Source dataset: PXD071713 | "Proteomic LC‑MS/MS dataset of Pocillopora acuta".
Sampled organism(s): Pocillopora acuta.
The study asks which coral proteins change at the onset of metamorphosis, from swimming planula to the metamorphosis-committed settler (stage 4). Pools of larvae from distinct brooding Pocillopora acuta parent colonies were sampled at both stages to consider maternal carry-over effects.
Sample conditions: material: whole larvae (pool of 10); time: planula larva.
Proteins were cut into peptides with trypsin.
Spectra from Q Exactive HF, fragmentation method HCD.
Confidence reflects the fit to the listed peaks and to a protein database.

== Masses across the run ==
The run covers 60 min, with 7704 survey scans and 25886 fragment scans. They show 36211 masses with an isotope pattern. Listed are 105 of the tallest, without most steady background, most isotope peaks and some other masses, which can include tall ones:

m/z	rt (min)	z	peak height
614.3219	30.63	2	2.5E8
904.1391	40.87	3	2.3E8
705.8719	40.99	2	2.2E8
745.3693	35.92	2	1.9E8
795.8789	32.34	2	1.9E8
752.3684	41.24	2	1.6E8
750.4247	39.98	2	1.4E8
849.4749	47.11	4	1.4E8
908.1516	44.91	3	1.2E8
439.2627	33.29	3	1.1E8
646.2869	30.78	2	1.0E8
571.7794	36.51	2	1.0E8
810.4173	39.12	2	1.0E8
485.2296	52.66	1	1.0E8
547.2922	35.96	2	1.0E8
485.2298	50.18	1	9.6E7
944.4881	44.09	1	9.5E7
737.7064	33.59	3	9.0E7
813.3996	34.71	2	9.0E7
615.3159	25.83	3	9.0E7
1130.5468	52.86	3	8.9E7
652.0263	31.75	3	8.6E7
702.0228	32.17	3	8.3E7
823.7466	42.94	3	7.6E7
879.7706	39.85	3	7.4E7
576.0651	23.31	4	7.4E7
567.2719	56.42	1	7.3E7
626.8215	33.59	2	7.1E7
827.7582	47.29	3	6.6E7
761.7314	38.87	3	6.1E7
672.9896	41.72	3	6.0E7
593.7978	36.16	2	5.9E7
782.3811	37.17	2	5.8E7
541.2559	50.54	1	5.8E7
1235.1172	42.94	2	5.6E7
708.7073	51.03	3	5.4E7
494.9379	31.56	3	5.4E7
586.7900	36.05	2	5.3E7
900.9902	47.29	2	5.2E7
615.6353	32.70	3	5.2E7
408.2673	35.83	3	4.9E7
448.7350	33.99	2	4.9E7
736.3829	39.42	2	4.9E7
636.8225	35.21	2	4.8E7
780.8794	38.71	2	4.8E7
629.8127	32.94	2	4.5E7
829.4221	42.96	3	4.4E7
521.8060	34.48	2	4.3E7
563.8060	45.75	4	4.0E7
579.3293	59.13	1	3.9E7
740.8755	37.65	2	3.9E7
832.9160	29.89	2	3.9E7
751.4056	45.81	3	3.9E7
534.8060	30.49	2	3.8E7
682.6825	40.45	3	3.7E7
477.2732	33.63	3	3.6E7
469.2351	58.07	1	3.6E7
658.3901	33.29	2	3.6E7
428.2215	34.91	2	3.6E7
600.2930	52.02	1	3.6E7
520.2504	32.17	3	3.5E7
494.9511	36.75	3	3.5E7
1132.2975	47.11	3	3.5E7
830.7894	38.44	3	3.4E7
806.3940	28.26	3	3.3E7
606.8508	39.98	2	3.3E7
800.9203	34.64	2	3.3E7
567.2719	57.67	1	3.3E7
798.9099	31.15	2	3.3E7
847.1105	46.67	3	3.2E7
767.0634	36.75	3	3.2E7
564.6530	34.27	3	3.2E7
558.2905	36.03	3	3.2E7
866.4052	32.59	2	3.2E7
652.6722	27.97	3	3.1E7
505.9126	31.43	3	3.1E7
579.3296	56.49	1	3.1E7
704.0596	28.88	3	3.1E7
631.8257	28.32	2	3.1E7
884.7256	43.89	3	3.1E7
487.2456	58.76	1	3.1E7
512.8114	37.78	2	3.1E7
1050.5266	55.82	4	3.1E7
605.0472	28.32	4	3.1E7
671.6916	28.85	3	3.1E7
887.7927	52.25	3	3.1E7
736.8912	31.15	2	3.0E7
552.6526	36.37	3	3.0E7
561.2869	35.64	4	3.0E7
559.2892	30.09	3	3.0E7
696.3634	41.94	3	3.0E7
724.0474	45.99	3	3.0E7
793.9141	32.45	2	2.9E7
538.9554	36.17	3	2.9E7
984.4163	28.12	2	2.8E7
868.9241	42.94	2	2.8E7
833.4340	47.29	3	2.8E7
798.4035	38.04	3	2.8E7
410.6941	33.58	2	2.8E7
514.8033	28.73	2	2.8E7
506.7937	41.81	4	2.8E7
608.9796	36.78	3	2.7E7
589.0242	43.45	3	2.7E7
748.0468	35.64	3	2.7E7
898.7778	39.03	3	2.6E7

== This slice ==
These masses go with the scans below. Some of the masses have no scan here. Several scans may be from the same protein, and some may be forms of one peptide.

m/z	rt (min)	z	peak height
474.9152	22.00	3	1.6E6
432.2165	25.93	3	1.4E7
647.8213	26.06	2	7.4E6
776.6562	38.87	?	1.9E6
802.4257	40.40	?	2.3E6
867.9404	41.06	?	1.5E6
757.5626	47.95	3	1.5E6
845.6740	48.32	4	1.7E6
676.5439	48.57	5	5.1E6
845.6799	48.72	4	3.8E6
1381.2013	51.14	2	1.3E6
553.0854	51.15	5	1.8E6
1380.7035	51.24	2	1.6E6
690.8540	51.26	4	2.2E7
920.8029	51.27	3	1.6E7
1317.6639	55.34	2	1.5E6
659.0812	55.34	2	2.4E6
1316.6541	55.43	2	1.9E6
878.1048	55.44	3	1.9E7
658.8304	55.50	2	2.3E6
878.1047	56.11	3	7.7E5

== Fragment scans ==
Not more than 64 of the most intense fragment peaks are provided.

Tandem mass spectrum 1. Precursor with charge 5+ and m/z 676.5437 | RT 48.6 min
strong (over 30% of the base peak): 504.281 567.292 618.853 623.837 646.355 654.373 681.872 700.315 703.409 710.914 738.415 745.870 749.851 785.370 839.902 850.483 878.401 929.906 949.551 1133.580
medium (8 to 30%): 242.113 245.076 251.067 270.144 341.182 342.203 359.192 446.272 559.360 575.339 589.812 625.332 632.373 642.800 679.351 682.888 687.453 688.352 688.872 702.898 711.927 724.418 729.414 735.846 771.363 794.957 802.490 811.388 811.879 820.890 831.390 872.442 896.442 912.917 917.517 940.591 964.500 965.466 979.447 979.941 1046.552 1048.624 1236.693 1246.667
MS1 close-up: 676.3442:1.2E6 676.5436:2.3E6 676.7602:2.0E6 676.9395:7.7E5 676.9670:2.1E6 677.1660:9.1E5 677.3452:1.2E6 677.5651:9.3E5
Leading candidate: AENFRKFEFDDVAADCVLASTVVFAKPPYK at M+1 - probable, 90%
From: Uncharacterized protein (pdam_00002946, A0A3M6U8U5, Pocillopora damicornis)
Identified fragments: 359.192 (int ASTV), 504.281 (y4), 575.339 (y10(2+)), 618.853 (y11(2+)), 632.373 (y5), 642.800 (b10(2+)), 654.373 (y12(2+)), 700.315 (b11(2+)), 703.409 (y6), 710.914 (y13(2+)), 749.851 (b12(2+)), 785.370 (b13(2+)), 811.879 (b14-H2O(2+)), 820.890 (b14(2+)), 850.483 (y7), 878.401 (b15(2+)), 929.906 (b16(2+)), 949.551 (y8), 979.447 (b17(2+)), 979.941 (b17(2+) iso1), 1048.624 (y9), 1236.693 (y11)

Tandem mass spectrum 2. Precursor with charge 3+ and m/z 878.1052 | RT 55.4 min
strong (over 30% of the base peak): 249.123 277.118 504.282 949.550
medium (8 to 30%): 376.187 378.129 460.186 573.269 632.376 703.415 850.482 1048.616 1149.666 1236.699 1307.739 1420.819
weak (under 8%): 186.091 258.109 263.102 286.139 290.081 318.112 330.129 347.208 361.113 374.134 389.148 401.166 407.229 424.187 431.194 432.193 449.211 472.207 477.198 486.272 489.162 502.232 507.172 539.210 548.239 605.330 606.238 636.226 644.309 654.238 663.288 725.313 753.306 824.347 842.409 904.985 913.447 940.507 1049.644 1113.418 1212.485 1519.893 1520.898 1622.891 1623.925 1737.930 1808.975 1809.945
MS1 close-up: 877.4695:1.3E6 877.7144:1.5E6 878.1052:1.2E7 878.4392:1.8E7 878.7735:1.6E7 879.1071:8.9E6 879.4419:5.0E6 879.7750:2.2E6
Leading candidate: FEFDDVAADCVLASTVVFAKPPYK - probable, 90%
From: Uncharacterized protein (pdam_00002946, A0A3M6U8U5, Pocillopora damicornis)
Identified fragments: 249.123 (a2), 258.109 (int AAD), 263.102 (int FD), 277.118 (b2), 286.139 (int DVA), 290.081 (int ADC), 318.112 (int DCV), 330.129 (int DDV), 347.208 (int FAK), 378.129 (int FDD), 389.148 (int ADCV), 401.166 (int DDVA), 407.229 (y3), 424.187 (b3), 431.194 (int DCVL), 477.198 (int FDDV), 486.272 (y4-H2O), 504.282 (y4), 507.172 (int EFDD), 539.210 (b4), 632.376 (y5), 636.226 (b5-H2O), 654.238 (b5), 703.415 (y6), 725.313 (a6), 753.306 (b6), 824.347 (b7), 850.482 (y7), 904.985 (y17(2+)), 940.507 (y18(2+)), 949.550 (y8), 1048.616 (y9), 1113.418 (b10), 1149.666 (y10), 1212.485 (b11), 1236.699 (y11), 1307.739 (y12), 1420.819 (y13), 1519.893 (y14), 1520.898 (y14 iso1), 1622.891 (y15), 1737.930 (y16), 1808.975 (y17)

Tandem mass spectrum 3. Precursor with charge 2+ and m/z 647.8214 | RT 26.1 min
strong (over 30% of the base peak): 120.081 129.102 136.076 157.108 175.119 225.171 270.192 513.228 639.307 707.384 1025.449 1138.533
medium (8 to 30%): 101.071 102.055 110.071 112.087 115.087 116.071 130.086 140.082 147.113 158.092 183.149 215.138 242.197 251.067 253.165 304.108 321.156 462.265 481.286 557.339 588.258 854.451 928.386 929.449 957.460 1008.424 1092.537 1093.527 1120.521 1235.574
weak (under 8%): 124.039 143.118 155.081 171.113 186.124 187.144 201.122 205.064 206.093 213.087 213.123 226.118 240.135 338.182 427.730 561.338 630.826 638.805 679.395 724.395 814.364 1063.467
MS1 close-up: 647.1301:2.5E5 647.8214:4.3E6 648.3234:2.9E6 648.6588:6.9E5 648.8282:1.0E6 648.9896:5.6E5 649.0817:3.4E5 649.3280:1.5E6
Leading candidate: RIPGGPEFCYR - probable, 90%
From: Uncharacterized protein (pdam_00002946, A0A3M6U8U5, Pocillopora damicornis)
Identified fragments: 102.055 (immonium E), 112.087 (immonium R-NH3), 120.081 (immonium F), 136.076 (immonium Y), 155.081 (int PG), 157.108 (y1-H2O), 158.092 (y1-NH3), 175.119 (y1), 242.197 (a2), 253.165 (b2-NH3), 270.192 (b2), 321.156 (y2-NH3), 338.182 (y2), 427.730 (b8(2+)), 481.286 (b5), 513.228 (y9(2+)), 588.258 (y4), 639.307 (p-NH3(2+)), 707.384 (b7), 854.451 (b8), 957.460 (b9), 1008.424 (y9-NH3), 1025.449 (y9), 1120.521 (b10), 1138.533 (y10)

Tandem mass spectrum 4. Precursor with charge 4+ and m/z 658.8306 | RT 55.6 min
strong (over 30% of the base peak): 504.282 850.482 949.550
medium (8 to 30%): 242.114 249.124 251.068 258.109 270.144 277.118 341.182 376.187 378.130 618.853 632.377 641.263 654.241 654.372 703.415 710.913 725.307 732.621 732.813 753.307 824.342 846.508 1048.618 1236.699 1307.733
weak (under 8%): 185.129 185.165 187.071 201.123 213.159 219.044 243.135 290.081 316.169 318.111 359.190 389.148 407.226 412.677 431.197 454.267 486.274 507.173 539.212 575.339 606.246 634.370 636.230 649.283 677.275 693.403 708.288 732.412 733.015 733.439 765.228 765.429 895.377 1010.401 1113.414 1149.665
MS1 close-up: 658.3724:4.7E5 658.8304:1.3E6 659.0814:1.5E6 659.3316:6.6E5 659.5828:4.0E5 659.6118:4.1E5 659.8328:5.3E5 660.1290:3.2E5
Same neutral mass as scan 2, at another charge and at about the same time. Shared peaks include that scan's y5, y6, y7, y8, y9, y10, y11 and y12.
Leading candidate: FEFDDVAADCVLASTVVFAKPPYK - probable, 90%
From: Uncharacterized protein (pdam_00002946, A0A3M6U8U5, Pocillopora damicornis)
Identified fragments: 185.129 (int LA), 185.165 (int VL-CO), 187.071 (int AD), 201.123 (int TV), 213.159 (int VL), 219.044 (int DC), 249.124 (a2), 258.109 (int AAD), 277.118 (b2), 290.081 (int ADC), 316.169 (int CVL), 318.111 (int DCV), 359.190 (int ASTV), 378.130 (int FDD), 389.148 (int ADCV), 407.226 (y3), 431.197 (int DCVL), 486.274 (y4-H2O), 504.282 (y4), 507.173 (int EFDD), 539.212 (b4), 575.339 (y10(2+)), 618.853 (y11(2+)), 632.377 (y5), 636.230 (b5-H2O), 654.241 (b5), 654.372 (y12(2+)), 703.415 (y6), 710.913 (y13(2+)), 753.307 (b6), 824.342 (b7), 850.482 (y7), 895.377 (b8), 949.550 (y8), 1010.401 (b9), 1048.618 (y9), 1113.414 (b10), 1149.665 (y10), 1236.699 (y11), 1307.733 (y12)

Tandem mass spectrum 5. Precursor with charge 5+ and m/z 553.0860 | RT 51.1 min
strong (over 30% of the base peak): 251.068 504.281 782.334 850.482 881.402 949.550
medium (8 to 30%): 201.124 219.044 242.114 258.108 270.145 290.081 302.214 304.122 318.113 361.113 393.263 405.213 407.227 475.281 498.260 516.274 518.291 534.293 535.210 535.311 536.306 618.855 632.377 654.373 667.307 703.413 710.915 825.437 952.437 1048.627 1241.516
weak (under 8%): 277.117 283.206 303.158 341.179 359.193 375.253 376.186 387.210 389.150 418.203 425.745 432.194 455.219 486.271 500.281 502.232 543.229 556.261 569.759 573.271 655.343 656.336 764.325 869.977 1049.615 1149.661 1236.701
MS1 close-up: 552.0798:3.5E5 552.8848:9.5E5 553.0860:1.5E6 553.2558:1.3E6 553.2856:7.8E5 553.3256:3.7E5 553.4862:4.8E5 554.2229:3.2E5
Leading candidate: KFEFDDVAADCVLASTVVFAKPPYK at M+1 - probable, 90%
From: Uncharacterized protein (pdam_00002946, A0A3M6U8U5, Pocillopora damicornis)
Identified fragments: 201.124 (int TV), 219.044 (int DC), 258.108 (int AAD), 277.117 (int FE), 290.081 (int ADC), 318.113 (int DCV), 359.193 (int ASTV), 389.150 (int ADCV), 405.213 (b3), 407.227 (y3), 425.745 (y7(2+)), 475.281 (y8(2+)), 486.271 (y4-H2O), 504.281 (y4), 569.759 (b10(2+)), 618.855 (y11(2+)), 632.377 (y5), 654.373 (y12(2+)), 667.307 (b5), 703.413 (y6), 710.915 (y13(2+)), 764.325 (b6-H2O), 782.334 (b6), 850.482 (y7), 881.402 (b7), 949.550 (y8), 952.437 (b8), 1048.627 (y9), 1149.661 (y10), 1236.701 (y11), 1241.516 (b11)

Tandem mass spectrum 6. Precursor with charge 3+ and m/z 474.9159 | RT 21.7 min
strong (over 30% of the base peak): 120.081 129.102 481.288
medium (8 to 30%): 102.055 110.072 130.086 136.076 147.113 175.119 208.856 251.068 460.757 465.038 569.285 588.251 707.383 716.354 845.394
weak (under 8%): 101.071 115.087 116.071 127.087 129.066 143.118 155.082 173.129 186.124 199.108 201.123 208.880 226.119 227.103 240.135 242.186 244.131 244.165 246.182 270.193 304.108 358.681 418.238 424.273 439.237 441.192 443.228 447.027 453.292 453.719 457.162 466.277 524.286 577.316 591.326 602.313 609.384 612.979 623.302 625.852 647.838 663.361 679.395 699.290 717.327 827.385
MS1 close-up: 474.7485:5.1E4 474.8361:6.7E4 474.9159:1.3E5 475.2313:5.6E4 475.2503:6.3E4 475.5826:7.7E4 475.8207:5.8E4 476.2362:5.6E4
Relative to scan 3, the neutral mass is about 128.10 Da heavier. Shared peaks include that scan's b2, b5 and b7. Shifted by that mass: scan 3's y2 to 466.277 (y3 here), y4 to 716.354 (y5 here).
Leading candidate: RIPGGPEFCYRK - probable, 90%
From: Uncharacterized protein (pdam_00002946, A0A3M6U8U5, Pocillopora damicornis)
Identified fragments: 102.055 (immonium E), 120.081 (immonium F), 127.087 (b2-NH3(2+)), 129.102 (y1-H2O), 130.086 (y1-NH3), 136.076 (immonium Y), 147.113 (y1), 175.119 (b3-H2O(2+)), 270.193 (b2), 358.681 (y5(2+)), 453.292 (a5), 466.277 (y3), 481.288 (b5), 569.285 (y4), 707.383 (b7), 716.354 (y5), 827.385 (y6-H2O), 845.394 (y6)

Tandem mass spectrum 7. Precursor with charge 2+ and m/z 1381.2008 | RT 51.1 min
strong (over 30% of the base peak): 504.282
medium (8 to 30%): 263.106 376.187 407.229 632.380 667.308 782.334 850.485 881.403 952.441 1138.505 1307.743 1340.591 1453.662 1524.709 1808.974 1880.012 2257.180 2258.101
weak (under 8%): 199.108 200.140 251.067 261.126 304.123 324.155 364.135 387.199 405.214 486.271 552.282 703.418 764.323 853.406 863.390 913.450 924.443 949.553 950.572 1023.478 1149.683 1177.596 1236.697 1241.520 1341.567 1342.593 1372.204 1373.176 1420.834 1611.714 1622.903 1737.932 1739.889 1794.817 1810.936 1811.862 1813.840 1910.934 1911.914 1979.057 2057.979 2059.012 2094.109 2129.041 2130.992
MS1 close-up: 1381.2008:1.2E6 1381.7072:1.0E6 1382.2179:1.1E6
Leading candidate: KFEFDDVAADCVLASTVVFAKPPYK at M+1 - probable, 90%
From: Uncharacterized protein (pdam_00002946, A0A3M6U8U5, Pocillopora damicornis)
Identified fragments: 200.140 (int AK), 261.126 (int PY), 263.106 (int FD), 387.199 (b3-H2O), 405.214 (b3), 407.229 (y3), 486.271 (y4-H2O), 504.282 (y4), 552.282 (b4), 632.380 (y5), 667.308 (b5), 703.418 (y6), 764.323 (b6-H2O), 782.334 (b6), 850.485 (y7), 853.406 (a7), 863.390 (b7-H2O), 881.403 (b7), 924.443 (a8), 949.553 (y8), 952.441 (b8), 1023.478 (b9), 1138.505 (b10), 1149.683 (y10), 1177.596 (b22(2+)), 1236.697 (y11), 1241.520 (b11), 1307.743 (y12), 1340.591 (b12), 1372.204 (p-NH3(2+)), 1420.834 (y13), 1453.662 (b13), 1524.709 (b14), 1611.714 (b15), 1622.903 (y15), 1737.932 (y16), 1794.817 (b17-NH3), 1808.974 (y17), 1811.862 (b17), 1880.012 (y18), 1910.934 (b18), 1979.057 (y19), 2057.979 (b19), 2094.109 (y20), 2129.041 (b20)

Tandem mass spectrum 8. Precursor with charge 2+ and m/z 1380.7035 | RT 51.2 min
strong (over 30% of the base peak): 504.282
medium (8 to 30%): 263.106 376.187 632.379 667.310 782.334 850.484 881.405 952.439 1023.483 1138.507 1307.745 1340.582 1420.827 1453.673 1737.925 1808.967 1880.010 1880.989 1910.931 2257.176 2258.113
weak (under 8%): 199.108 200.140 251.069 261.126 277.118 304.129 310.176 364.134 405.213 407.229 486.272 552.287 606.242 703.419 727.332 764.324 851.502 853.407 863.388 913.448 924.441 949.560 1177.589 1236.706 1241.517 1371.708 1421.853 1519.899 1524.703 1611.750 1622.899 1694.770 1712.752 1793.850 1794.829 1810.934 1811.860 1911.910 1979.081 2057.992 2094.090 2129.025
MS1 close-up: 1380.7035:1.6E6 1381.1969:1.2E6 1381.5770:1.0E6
Against scan 2, the neutral mass is about 128.10 Da heavier. The peaks in common include scan 2's y8, y11, y12, y13, y14, y15, y16 and y17. Moved by the same mass: scan 2's b2 to 405.213 (b3 here), b3 to 552.287 (b4 here), b4 to 667.310 (b5 here), b5 to 782.334 (b6 here), b6 to 881.405 (b7 here).
Leading candidate: KFEFDDVAADCVLASTVVFAKPPYK - probable, 90%
From: Uncharacterized protein (pdam_00002946, A0A3M6U8U5, Pocillopora damicornis)
Identified fragments: 200.140 (int AK), 261.126 (int PY), 277.118 (int FE), 310.176 (y2), 405.213 (b3), 407.229 (y3), 486.272 (y4-H2O), 504.282 (y4), 552.287 (b4), 632.379 (y5), 667.310 (b5), 703.419 (y6), 727.332 (b13(2+)), 764.324 (b6-H2O), 782.334 (b6), 850.484 (y7), 853.407 (a7), 863.388 (b7-H2O), 881.405 (b7), 949.560 (y8), 952.439 (b8), 1023.483 (b9), 1138.507 (b10), 1177.589 (b22(2+)), 1236.706 (y11), 1241.517 (b11), 1307.745 (y12), 1340.582 (b12), 1371.708 (p-H2O(2+)), 1420.827 (y13), 1453.673 (b13), 1519.899 (y14), 1524.703 (b14), 1611.750 (b15), 1622.899 (y15), 1694.770 (b16-H2O), 1737.925 (y16), 1793.850 (b17-H2O), 1794.829 (b17-NH3), 1808.967 (y17), 1811.860 (b17), 1880.010 (y18), 1910.931 (b18), 1979.081 (y19), 2057.992 (b19), 2094.090 (y20), 2129.025 (b20)

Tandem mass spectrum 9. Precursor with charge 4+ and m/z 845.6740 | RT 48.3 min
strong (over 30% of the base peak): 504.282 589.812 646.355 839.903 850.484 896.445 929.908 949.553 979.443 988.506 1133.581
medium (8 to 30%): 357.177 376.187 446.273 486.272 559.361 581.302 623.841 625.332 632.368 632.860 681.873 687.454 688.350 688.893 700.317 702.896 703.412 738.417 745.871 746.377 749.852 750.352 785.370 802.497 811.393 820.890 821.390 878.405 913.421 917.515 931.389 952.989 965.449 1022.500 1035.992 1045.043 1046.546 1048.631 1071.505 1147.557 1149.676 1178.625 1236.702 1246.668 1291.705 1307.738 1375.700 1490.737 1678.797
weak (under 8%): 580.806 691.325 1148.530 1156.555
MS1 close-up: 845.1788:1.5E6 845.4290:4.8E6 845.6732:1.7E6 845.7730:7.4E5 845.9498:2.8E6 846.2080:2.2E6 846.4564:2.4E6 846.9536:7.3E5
Leading candidate: AENFRKFEFDDVAADCVLASTVVFAKPPYK at M+2 - probable, 90%
From: Uncharacterized protein (pdam_00002946, A0A3M6U8U5, Pocillopora damicornis)
Identified fragments: 357.177 (int DVAA), 446.273 (int VFAK), 486.272 (y4-H2O), 504.282 (y4), 700.317 (b11(2+)), 703.412 (y6), 749.852 (b12(2+)), 750.352 (b12(2+) iso1), 785.370 (b13(2+)), 820.890 (b14(2+)), 821.390 (b14(2+) iso1), 850.484 (y7), 878.405 (b15(2+)), 929.908 (b16(2+)), 949.553 (y8), 979.443 (b17(2+)), 1022.500 (b8), 1035.992 (b18(2+)), 1071.505 (b19(2+)), 1149.676 (y10), 1236.702 (y11), 1307.738 (y12)

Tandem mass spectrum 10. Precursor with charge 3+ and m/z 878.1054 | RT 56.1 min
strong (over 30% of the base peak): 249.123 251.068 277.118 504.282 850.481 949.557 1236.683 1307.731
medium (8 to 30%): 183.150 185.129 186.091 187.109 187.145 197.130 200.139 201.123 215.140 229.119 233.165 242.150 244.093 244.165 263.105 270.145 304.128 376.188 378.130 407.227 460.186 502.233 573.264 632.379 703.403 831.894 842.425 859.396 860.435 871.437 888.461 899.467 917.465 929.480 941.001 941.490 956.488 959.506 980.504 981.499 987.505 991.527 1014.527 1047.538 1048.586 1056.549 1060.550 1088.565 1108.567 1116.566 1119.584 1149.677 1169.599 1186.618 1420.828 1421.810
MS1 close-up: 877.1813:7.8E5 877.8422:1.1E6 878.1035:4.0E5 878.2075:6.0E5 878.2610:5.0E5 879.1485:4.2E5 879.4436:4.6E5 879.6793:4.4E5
The same precursor as scan 2. Shared peaks include that scan's y5, y6, y7, y8, y10, y11, y12 and y13.
Leading candidate: FEFDDVAADCVLASTVVFAKPPYK - probable, 90%
From: Uncharacterized protein (pdam_00002946, A0A3M6U8U5, Pocillopora damicornis)
Identified fragments: 185.129 (int LA), 200.139 (int AK), 201.123 (int TV), 242.150 (int VAA), 249.123 (a2), 263.105 (int FD), 277.118 (b2), 378.130 (int FDD), 407.227 (y3), 504.282 (y4), 632.379 (y5), 703.403 (y6), 850.481 (y7), 949.557 (y8), 1047.538 (y20(2+)), 1149.677 (y10), 1169.599 (y22-H2O(2+)), 1236.683 (y11), 1307.731 (y12), 1420.828 (y13)

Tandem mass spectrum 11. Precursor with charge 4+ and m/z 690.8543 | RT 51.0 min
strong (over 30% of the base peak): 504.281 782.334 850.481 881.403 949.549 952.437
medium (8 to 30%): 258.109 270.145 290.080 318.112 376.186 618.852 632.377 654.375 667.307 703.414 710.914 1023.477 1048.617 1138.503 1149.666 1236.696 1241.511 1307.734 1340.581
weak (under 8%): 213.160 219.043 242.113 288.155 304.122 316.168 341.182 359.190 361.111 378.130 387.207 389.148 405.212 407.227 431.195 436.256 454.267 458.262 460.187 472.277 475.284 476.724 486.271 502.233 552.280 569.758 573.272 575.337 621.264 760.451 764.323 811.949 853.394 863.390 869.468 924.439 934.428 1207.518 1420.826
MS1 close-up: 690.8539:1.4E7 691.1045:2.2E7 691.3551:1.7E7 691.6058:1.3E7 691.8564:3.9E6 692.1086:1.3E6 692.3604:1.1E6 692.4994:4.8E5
The same neutral mass as scan 8, at another charge and at about the same time. The peaks in common include scan 8's y4, y5, y6, y7, y8, y11, y12 and y13.
Leading candidate: KFEFDDVAADCVLASTVVFAKPPYK - probable, 90%
From: Uncharacterized protein (pdam_00002946, A0A3M6U8U5, Pocillopora damicornis)
Identified fragments: 213.160 (int VL), 219.043 (int DC), 258.109 (int AAD), 270.145 (int STV-H2O), 288.155 (int STV), 290.080 (int ADC), 316.168 (int CVL), 318.112 (int DCV), 359.190 (int ASTV), 378.130 (int FDD), 387.207 (int CVLA), 389.148 (int ADCV), 405.212 (b3), 407.227 (y3), 431.195 (int DCVL), 476.724 (b8(2+)), 486.271 (y4-H2O), 504.281 (y4), 552.280 (b4), 569.758 (b10(2+)), 575.337 (y10(2+)), 618.852 (y11(2+)), 621.264 (b11(2+)), 632.377 (y5), 654.375 (y12(2+)), 667.307 (b5), 703.414 (y6), 710.914 (y13(2+)), 760.451 (y14(2+)), 764.323 (b6-H2O), 782.334 (b6), 811.949 (y15(2+)), 850.481 (y7), 863.390 (b7-H2O), 869.468 (y16(2+)), 881.403 (b7), 924.439 (a8), 934.428 (b8-H2O), 949.549 (y8), 952.437 (b8), 1023.477 (b9), 1048.617 (y9), 1138.503 (b10), 1149.666 (y10), 1236.696 (y11), 1241.511 (b11), 1307.734 (y12), 1340.581 (b12), 1420.826 (y13)

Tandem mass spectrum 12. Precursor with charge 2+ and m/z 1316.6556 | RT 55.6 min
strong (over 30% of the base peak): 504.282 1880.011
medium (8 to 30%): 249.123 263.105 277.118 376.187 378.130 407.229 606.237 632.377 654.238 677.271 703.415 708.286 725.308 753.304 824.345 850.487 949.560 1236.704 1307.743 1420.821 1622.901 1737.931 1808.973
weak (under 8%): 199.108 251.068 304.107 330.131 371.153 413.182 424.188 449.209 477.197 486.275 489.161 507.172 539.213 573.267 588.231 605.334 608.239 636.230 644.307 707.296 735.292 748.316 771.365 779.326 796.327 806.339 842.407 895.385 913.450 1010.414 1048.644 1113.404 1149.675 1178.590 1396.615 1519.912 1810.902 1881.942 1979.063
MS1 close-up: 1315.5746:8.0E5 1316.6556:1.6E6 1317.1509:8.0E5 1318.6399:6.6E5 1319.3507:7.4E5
The same neutral mass as scan 10, at another charge and at about the same time. Shared peaks include that scan's y5, y6, y7, y8, y10, y11, y12 and y13.
Leading candidate: FEFDDVAADCVLASTVVFAKPPYK - probable, 90%
From: Uncharacterized protein (pdam_00002946, A0A3M6U8U5, Pocillopora damicornis)
Identified fragments: 249.123 (a2), 263.105 (int FD), 277.118 (b2), 330.131 (int DDV), 378.130 (int FDD), 407.229 (y3), 424.188 (b3), 477.197 (int FDDV), 486.275 (y4-H2O), 504.282 (y4), 507.172 (int EFDD), 539.213 (b4), 632.377 (y5), 636.230 (b5-H2O), 654.238 (b5), 703.415 (y6), 735.292 (b6-H2O), 753.304 (b6), 806.339 (b7-H2O), 824.345 (b7), 850.487 (y7), 895.385 (b8), 949.560 (y8), 1010.414 (b9), 1113.404 (b10), 1149.675 (y10), 1178.590 (y22(2+)), 1236.704 (y11), 1307.743 (y12), 1396.615 (b13), 1420.821 (y13), 1519.912 (y14), 1622.901 (y15), 1737.931 (y16), 1808.973 (y17), 1880.011 (y18), 1979.063 (y19)

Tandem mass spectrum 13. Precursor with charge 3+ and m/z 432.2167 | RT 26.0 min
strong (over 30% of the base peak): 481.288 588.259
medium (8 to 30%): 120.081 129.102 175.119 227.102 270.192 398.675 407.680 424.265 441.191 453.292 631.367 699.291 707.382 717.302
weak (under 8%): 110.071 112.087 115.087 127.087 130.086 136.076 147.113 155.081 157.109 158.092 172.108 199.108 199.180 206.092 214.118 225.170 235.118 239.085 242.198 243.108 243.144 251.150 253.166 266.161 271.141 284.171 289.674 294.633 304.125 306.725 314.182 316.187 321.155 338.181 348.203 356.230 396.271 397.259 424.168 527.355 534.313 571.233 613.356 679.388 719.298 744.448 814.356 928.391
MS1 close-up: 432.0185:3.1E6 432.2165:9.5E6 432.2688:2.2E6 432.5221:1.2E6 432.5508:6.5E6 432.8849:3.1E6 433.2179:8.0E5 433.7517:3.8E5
The same neutral mass as scan 3, in a different charge state and at about the same time. The peaks in common include that scan's b2, b5, b7, y1, y2 and y4.
Leading candidate: RIPGGPEFCYR - probable, 90%
From: Uncharacterized protein (pdam_00002946, A0A3M6U8U5, Pocillopora damicornis)
Identified fragments: 112.087 (immonium R-NH3), 120.081 (immonium F), 127.087 (b2-NH3(2+)), 136.076 (immonium Y), 155.081 (int PG), 157.109 (y1-H2O), 158.092 (y1-NH3), 175.119 (y1), 199.108 (int PE-CO), 227.102 (int PE), 242.198 (a2), 253.166 (b2-NH3), 270.192 (b2), 289.674 (b6(2+)), 294.633 (y4(2+)), 321.155 (y2-NH3), 338.181 (y2), 396.271 (a4), 398.675 (y6-H2O(2+)), 407.680 (y6(2+)), 424.168 (y3-NH3), 424.265 (b4), 441.191 (y3), 453.292 (a5), 481.288 (b5), 571.233 (y4-NH3), 588.259 (y4), 679.388 (a7), 699.291 (y5-H2O), 707.382 (b7), 717.302 (y5), 814.356 (y6), 928.391 (y8)

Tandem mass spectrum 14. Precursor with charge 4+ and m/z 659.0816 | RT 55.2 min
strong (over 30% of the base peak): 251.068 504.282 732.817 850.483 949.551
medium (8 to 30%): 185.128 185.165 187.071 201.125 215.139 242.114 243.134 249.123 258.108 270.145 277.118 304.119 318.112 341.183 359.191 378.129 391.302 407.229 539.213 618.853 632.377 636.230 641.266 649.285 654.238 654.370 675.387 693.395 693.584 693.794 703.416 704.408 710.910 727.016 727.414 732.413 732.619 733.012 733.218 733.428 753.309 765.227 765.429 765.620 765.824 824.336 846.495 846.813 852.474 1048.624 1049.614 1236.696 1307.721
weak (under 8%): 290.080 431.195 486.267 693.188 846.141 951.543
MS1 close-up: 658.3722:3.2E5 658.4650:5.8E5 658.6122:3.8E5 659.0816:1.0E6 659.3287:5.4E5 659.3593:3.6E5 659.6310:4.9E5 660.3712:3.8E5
Leading candidate: FEFDDVAADCVLASTVVFAKPPYK at M+1 - probable, 90%
From: Uncharacterized protein (pdam_00002946, A0A3M6U8U5, Pocillopora damicornis)
Identified fragments: 185.128 (int LA), 187.071 (int AD), 201.125 (int TV), 249.123 (a2), 258.108 (int AAD), 277.118 (b2), 290.080 (int ADC), 318.112 (int DCV), 359.191 (int ASTV), 378.129 (int FDD), 407.229 (y3), 431.195 (int DCVL), 504.282 (y4), 539.213 (b4), 618.853 (y11(2+)), 632.377 (y5), 636.230 (b5-H2O), 654.238 (b5), 654.370 (y12(2+)), 703.416 (y6), 710.910 (y13(2+)), 753.309 (b6), 824.336 (b7), 850.483 (y7), 949.551 (y8), 1048.624 (y9), 1236.696 (y11)

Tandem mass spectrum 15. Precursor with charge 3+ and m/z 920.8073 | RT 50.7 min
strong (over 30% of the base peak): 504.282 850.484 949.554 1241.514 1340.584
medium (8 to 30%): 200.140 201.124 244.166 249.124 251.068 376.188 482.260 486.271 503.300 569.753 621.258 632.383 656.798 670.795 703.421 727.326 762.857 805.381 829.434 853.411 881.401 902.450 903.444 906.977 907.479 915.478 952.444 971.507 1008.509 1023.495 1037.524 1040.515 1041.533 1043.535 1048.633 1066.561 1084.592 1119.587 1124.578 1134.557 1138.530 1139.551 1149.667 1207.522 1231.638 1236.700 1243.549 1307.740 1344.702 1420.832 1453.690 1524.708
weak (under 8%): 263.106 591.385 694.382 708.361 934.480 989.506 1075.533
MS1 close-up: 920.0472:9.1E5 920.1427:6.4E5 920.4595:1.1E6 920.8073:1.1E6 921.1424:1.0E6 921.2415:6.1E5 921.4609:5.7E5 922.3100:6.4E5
The same neutral mass as scan 8, in a different charge state and at about the same time. Recurring here: that scan's y4, y5, y6, y7, y8, y11, y12 and y13.
Leading candidate: KFEFDDVAADCVLASTVVFAKPPYK - probable, 90%
From: Uncharacterized protein (pdam_00002946, A0A3M6U8U5, Pocillopora damicornis)
Identified fragments: 200.140 (int AK), 201.124 (int TV), 486.271 (y4-H2O), 504.282 (y4), 569.753 (b10(2+)), 621.258 (b11(2+)), 632.383 (y5), 670.795 (b12(2+)), 703.421 (y6), 727.326 (b13(2+)), 762.857 (b14(2+)), 850.484 (y7), 853.411 (a7), 881.401 (b7), 949.554 (y8), 952.444 (b8), 1023.495 (b9), 1048.633 (y9), 1149.667 (y10), 1236.700 (y11), 1241.514 (b11), 1307.740 (y12), 1340.584 (b12), 1420.832 (y13), 1453.690 (b13), 1524.708 (b14)

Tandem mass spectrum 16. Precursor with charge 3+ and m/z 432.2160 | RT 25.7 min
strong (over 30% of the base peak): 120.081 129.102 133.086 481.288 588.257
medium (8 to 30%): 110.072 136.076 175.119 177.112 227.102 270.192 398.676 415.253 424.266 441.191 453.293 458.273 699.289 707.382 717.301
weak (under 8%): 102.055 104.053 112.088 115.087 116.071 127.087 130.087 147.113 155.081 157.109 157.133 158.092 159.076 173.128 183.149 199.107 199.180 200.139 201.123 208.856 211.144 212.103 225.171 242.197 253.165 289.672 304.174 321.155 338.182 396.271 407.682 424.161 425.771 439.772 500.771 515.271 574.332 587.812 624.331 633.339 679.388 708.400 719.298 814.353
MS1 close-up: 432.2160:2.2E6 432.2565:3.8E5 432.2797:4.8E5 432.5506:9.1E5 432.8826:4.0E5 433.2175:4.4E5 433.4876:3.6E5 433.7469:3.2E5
The same neutral mass as scan 3, in a different charge state and at about the same time. Shared peaks include that scan's b2, b5, b7, y1, y2 and y4.
Leading candidate: RIPGGPEFCYR - probable, 90%
From: Uncharacterized protein (pdam_00002946, A0A3M6U8U5, Pocillopora damicornis)
Identified fragments: 102.055 (immonium E), 112.088 (immonium R-NH3), 120.081 (immonium F), 127.087 (b2-NH3(2+)), 136.076 (immonium Y), 155.081 (int PG), 157.109 (y1-H2O), 158.092 (y1-NH3), 175.119 (y1), 183.149 (int IP-CO), 199.107 (int PE-CO), 211.144 (int IP), 212.103 (int PGG), 227.102 (int PE), 242.197 (a2), 253.165 (b2-NH3), 270.192 (b2), 289.672 (b6(2+)), 321.155 (y2-NH3), 338.182 (y2), 396.271 (a4), 398.676 (y6-H2O(2+)), 407.682 (y6(2+)), 424.161 (y3-NH3), 424.266 (b4), 441.191 (y3), 453.293 (a5), 481.288 (b5), 588.257 (y4), 679.388 (a7), 699.289 (y5-H2O), 707.382 (b7), 717.301 (y5), 814.353 (y6)

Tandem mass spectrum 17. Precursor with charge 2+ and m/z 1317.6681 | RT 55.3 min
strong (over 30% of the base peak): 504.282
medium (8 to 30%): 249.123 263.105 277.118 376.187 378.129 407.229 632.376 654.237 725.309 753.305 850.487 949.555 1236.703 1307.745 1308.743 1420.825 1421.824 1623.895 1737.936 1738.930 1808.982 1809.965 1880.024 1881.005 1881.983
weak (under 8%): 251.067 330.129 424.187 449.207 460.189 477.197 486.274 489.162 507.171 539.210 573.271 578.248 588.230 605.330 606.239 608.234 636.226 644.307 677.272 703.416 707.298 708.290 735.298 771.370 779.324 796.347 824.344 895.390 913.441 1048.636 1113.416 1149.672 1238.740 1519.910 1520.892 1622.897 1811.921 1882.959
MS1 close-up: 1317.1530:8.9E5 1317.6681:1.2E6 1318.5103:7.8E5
Leading candidate: FEFDDVAADCVLASTVVFAKPPYK at M+2 - probable, 90%
From: Uncharacterized protein (pdam_00002946, A0A3M6U8U5, Pocillopora damicornis)
Identified fragments: 249.123 (a2), 263.105 (int FD), 277.118 (b2), 330.129 (int DDV), 378.129 (int FDD), 407.229 (y3), 424.187 (b3), 477.197 (int FDDV), 486.274 (y4-H2O), 504.282 (y4), 507.171 (int EFDD), 539.210 (b4), 632.376 (y5), 636.226 (b5-H2O), 654.237 (b5), 703.416 (y6), 735.298 (b6-H2O), 753.305 (b6), 824.344 (b7), 850.487 (y7), 895.390 (b8), 949.555 (y8), 1048.636 (y9), 1113.416 (b10), 1149.672 (y10), 1236.703 (y11), 1307.745 (y12), 1308.743 (y12 iso1), 1420.825 (y13), 1421.824 (y13 iso1), 1519.910 (y14), 1622.897 (y15), 1623.895 (y15 iso1), 1737.936 (y16), 1738.930 (y16 iso1), 1808.982 (y17), 1880.024 (y18)

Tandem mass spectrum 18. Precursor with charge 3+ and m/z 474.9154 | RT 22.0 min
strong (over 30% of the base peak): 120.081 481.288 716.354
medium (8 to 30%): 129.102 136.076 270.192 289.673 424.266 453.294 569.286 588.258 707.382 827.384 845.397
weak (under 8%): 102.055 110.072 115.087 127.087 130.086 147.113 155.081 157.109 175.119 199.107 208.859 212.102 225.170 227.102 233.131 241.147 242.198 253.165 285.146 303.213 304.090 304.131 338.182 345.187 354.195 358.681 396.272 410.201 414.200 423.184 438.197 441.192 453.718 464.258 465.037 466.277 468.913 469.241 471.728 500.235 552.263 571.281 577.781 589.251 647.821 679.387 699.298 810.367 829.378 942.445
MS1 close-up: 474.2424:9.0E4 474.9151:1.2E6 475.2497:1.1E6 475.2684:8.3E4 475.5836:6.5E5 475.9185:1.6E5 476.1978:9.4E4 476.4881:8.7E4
The same precursor as scan 6 and at about the same time. Shared peaks include that scan's b5, b7, y1, y3, y4, y5, y5(2+) and y6.
Leading candidate: RIPGGPEFCYRK - probable, 90%
From: Uncharacterized protein (pdam_00002946, A0A3M6U8U5, Pocillopora damicornis)
Identified fragments: 102.055 (immonium E), 120.081 (immonium F), 127.087 (b2-NH3(2+)), 129.102 (y1-H2O), 130.086 (y1-NH3), 136.076 (immonium Y), 147.113 (y1), 155.081 (int PG), 175.119 (b3-H2O(2+)), 199.107 (int PE-CO), 212.102 (int PGG), 227.102 (int PE), 241.147 (b5(2+)), 242.198 (a2), 253.165 (b2-NH3), 270.192 (b2), 285.146 (y4(2+)), 289.673 (b6(2+)), 303.213 (y2), 345.187 (b7-H2O(2+)), 354.195 (b7(2+)), 358.681 (y5(2+)), 396.272 (a4), 414.200 (y6-H2O(2+)), 423.184 (int CYR), 424.266 (b4), 438.197 (int PGGPE), 453.294 (a5), 464.258 (b5-NH3), 466.277 (y3), 468.913 (p-H2O(3+)), 469.241 (p-NH3(3+)), 471.728 (y7(2+)), 481.288 (b5), 500.235 (y8(2+)), 552.263 (y4-NH3), 569.286 (y4), 679.387 (a7), 707.382 (b7), 716.354 (y5), 827.384 (y6-H2O), 845.397 (y6), 942.445 (y7)

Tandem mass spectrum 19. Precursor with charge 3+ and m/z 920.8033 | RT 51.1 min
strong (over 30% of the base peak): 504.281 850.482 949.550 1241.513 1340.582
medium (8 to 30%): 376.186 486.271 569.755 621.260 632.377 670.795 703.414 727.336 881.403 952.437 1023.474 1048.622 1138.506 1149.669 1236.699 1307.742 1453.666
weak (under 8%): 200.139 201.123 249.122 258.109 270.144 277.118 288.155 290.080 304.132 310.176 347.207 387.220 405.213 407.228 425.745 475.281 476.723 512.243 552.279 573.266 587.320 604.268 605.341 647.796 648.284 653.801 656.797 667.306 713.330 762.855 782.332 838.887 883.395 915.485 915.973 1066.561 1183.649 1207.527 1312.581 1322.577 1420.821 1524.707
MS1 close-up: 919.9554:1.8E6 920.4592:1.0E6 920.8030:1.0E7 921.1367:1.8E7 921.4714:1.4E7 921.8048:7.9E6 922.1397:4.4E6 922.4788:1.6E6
The same neutral mass as scan 11, in a different charge state and at about the same time. Shared peaks include scan 11's y6, y7, y8, y9, y10, y11, y12 and y13.
Leading candidate: KFEFDDVAADCVLASTVVFAKPPYK - probable, 90%
From: Uncharacterized protein (pdam_00002946, A0A3M6U8U5, Pocillopora damicornis)
Identified fragments: 200.139 (int AK), 201.123 (int TV), 249.122 (int FE-CO), 258.109 (int AAD), 270.144 (int STV-H2O), 277.118 (int FE), 288.155 (int STV), 290.080 (int ADC), 310.176 (y2), 347.207 (int FAK), 405.213 (b3), 407.228 (y3), 425.745 (y7(2+)), 475.281 (y8(2+)), 476.723 (b8(2+)), 486.271 (y4-H2O), 504.281 (y4), 512.243 (b9(2+)), 552.279 (b4), 569.755 (b10(2+)), 621.260 (b11(2+)), 632.377 (y5), 667.306 (b5), 670.795 (b12(2+)), 703.414 (y6), 727.336 (b13(2+)), 762.855 (b14(2+)), 782.332 (b6), 850.482 (y7), 881.403 (b7), 949.550 (y8), 952.437 (b8), 1023.474 (b9), 1048.622 (y9), 1138.506 (b10), 1149.669 (y10), 1236.699 (y11), 1241.513 (b11), 1307.742 (y12), 1312.581 (a12), 1322.577 (b12-H2O), 1340.582 (b12), 1420.821 (y13), 1453.666 (b13), 1524.707 (b14)

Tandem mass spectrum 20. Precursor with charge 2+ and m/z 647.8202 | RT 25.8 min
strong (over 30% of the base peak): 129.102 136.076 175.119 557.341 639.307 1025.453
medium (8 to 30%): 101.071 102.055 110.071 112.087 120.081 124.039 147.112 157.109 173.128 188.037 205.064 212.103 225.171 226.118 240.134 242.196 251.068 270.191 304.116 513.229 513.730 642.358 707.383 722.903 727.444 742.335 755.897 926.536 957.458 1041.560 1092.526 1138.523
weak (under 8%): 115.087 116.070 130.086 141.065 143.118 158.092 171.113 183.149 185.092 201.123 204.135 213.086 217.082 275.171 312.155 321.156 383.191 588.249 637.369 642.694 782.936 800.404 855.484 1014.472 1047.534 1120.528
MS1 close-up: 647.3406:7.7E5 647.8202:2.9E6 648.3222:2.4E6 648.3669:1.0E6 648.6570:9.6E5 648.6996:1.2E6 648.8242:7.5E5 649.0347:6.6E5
Same neutral mass as scan 16, at another charge and at about the same time. Shared peaks include scan 16's b2, b7, y1 and y4.
Leading candidate: RIPGGPEFCYR - probable, 90%
From: Uncharacterized protein (pdam_00002946, A0A3M6U8U5, Pocillopora damicornis)
Identified fragments: 102.055 (immonium E), 112.087 (immonium R-NH3), 120.081 (immonium F), 136.076 (immonium Y), 157.109 (y1-H2O), 158.092 (y1-NH3), 175.119 (y1), 212.103 (int PGG), 242.196 (a2), 270.191 (b2), 321.156 (y2-NH3), 513.229 (y9(2+)), 513.730 (y9(2+) iso1), 588.249 (y4), 639.307 (p-NH3(2+)), 707.383 (b7), 957.458 (b9), 1025.453 (y9), 1092.526 (a10), 1120.528 (b10), 1138.523 (y10)

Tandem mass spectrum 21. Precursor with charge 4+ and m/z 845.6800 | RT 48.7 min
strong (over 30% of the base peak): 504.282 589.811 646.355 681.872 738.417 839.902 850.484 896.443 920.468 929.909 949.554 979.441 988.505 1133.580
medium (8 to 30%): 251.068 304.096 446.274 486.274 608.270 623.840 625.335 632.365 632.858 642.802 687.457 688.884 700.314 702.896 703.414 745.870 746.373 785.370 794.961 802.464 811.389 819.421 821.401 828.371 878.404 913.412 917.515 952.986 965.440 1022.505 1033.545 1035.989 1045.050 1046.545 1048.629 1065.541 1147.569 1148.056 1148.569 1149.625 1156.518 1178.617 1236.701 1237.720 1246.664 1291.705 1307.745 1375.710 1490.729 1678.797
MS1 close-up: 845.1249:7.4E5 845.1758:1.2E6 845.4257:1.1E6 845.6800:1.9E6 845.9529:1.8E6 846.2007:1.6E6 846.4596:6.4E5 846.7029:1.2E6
Leading candidate: AENFRKFEFDDVAADCVLASTVVFAKPPYK at M+2 - probable, 90%
From: Uncharacterized protein (pdam_00002946, A0A3M6U8U5, Pocillopora damicornis)
Identified fragments: 446.274 (int VFAK), 486.274 (y4-H2O), 504.282 (y4), 642.802 (b10(2+)), 700.314 (b11(2+)), 703.414 (y6), 785.370 (b13(2+)), 850.484 (y7), 878.404 (b15(2+)), 929.909 (b16(2+)), 949.554 (y8), 979.441 (b17(2+)), 1022.505 (b8), 1035.989 (b18(2+)), 1048.629 (y9), 1178.617 (y22(2+)), 1236.701 (y11), 1307.745 (y12)

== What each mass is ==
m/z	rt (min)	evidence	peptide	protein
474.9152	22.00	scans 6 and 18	RIPGGPEFCYRK	Uncharacterized protein (A0A3M6U8U5)
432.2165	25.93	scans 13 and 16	RIPGGPEFCYR	Uncharacterized protein (A0A3M6U8U5)
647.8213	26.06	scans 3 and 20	RIPGGPEFCYR	Uncharacterized protein (A0A3M6U8U5)
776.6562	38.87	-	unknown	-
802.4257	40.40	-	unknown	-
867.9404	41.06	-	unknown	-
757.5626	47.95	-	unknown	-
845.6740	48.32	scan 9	AENFRKFEFDDVAADCVLASTVVFAKPPYK at M+2	Uncharacterized protein (A0A3M6U8U5)
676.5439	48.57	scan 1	AENFRKFEFDDVAADCVLASTVVFAKPPYK at M+1	Uncharacterized protein (A0A3M6U8U5)
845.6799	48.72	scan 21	AENFRKFEFDDVAADCVLASTVVFAKPPYK at M+2	Uncharacterized protein (A0A3M6U8U5)
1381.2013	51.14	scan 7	KFEFDDVAADCVLASTVVFAKPPYK at M+1	Uncharacterized protein (A0A3M6U8U5)
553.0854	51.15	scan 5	KFEFDDVAADCVLASTVVFAKPPYK at M+1	Uncharacterized protein (A0A3M6U8U5)
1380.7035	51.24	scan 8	KFEFDDVAADCVLASTVVFAKPPYK	Uncharacterized protein (A0A3M6U8U5)
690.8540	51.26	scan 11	KFEFDDVAADCVLASTVVFAKPPYK	Uncharacterized protein (A0A3M6U8U5)
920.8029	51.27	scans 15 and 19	KFEFDDVAADCVLASTVVFAKPPYK	Uncharacterized protein (A0A3M6U8U5)
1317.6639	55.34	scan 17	FEFDDVAADCVLASTVVFAKPPYK at M+2	Uncharacterized protein (A0A3M6U8U5)
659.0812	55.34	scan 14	FEFDDVAADCVLASTVVFAKPPYK at M+1	Uncharacterized protein (A0A3M6U8U5)
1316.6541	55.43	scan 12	FEFDDVAADCVLASTVVFAKPPYK	Uncharacterized protein (A0A3M6U8U5)
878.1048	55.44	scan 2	FEFDDVAADCVLASTVVFAKPPYK	Uncharacterized protein (A0A3M6U8U5)
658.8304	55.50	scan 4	FEFDDVAADCVLASTVVFAKPPYK	Uncharacterized protein (A0A3M6U8U5)
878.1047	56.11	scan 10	FEFDDVAADCVLASTVVFAKPPYK	Uncharacterized protein (A0A3M6U8U5)

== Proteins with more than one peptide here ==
- Scans 1, 2, 3, 4, 5, 6, 7, 8, 9, 10, 11, 12, 13, 14, 15, 16, 17, 18, 19, 20 and 21: 5 peptides of Uncharacterized protein (pdam_00002946, A0A3M6U8U5, Pocillopora damicornis). These scans cover residues 86-115 and 143-154 of its 177 residues.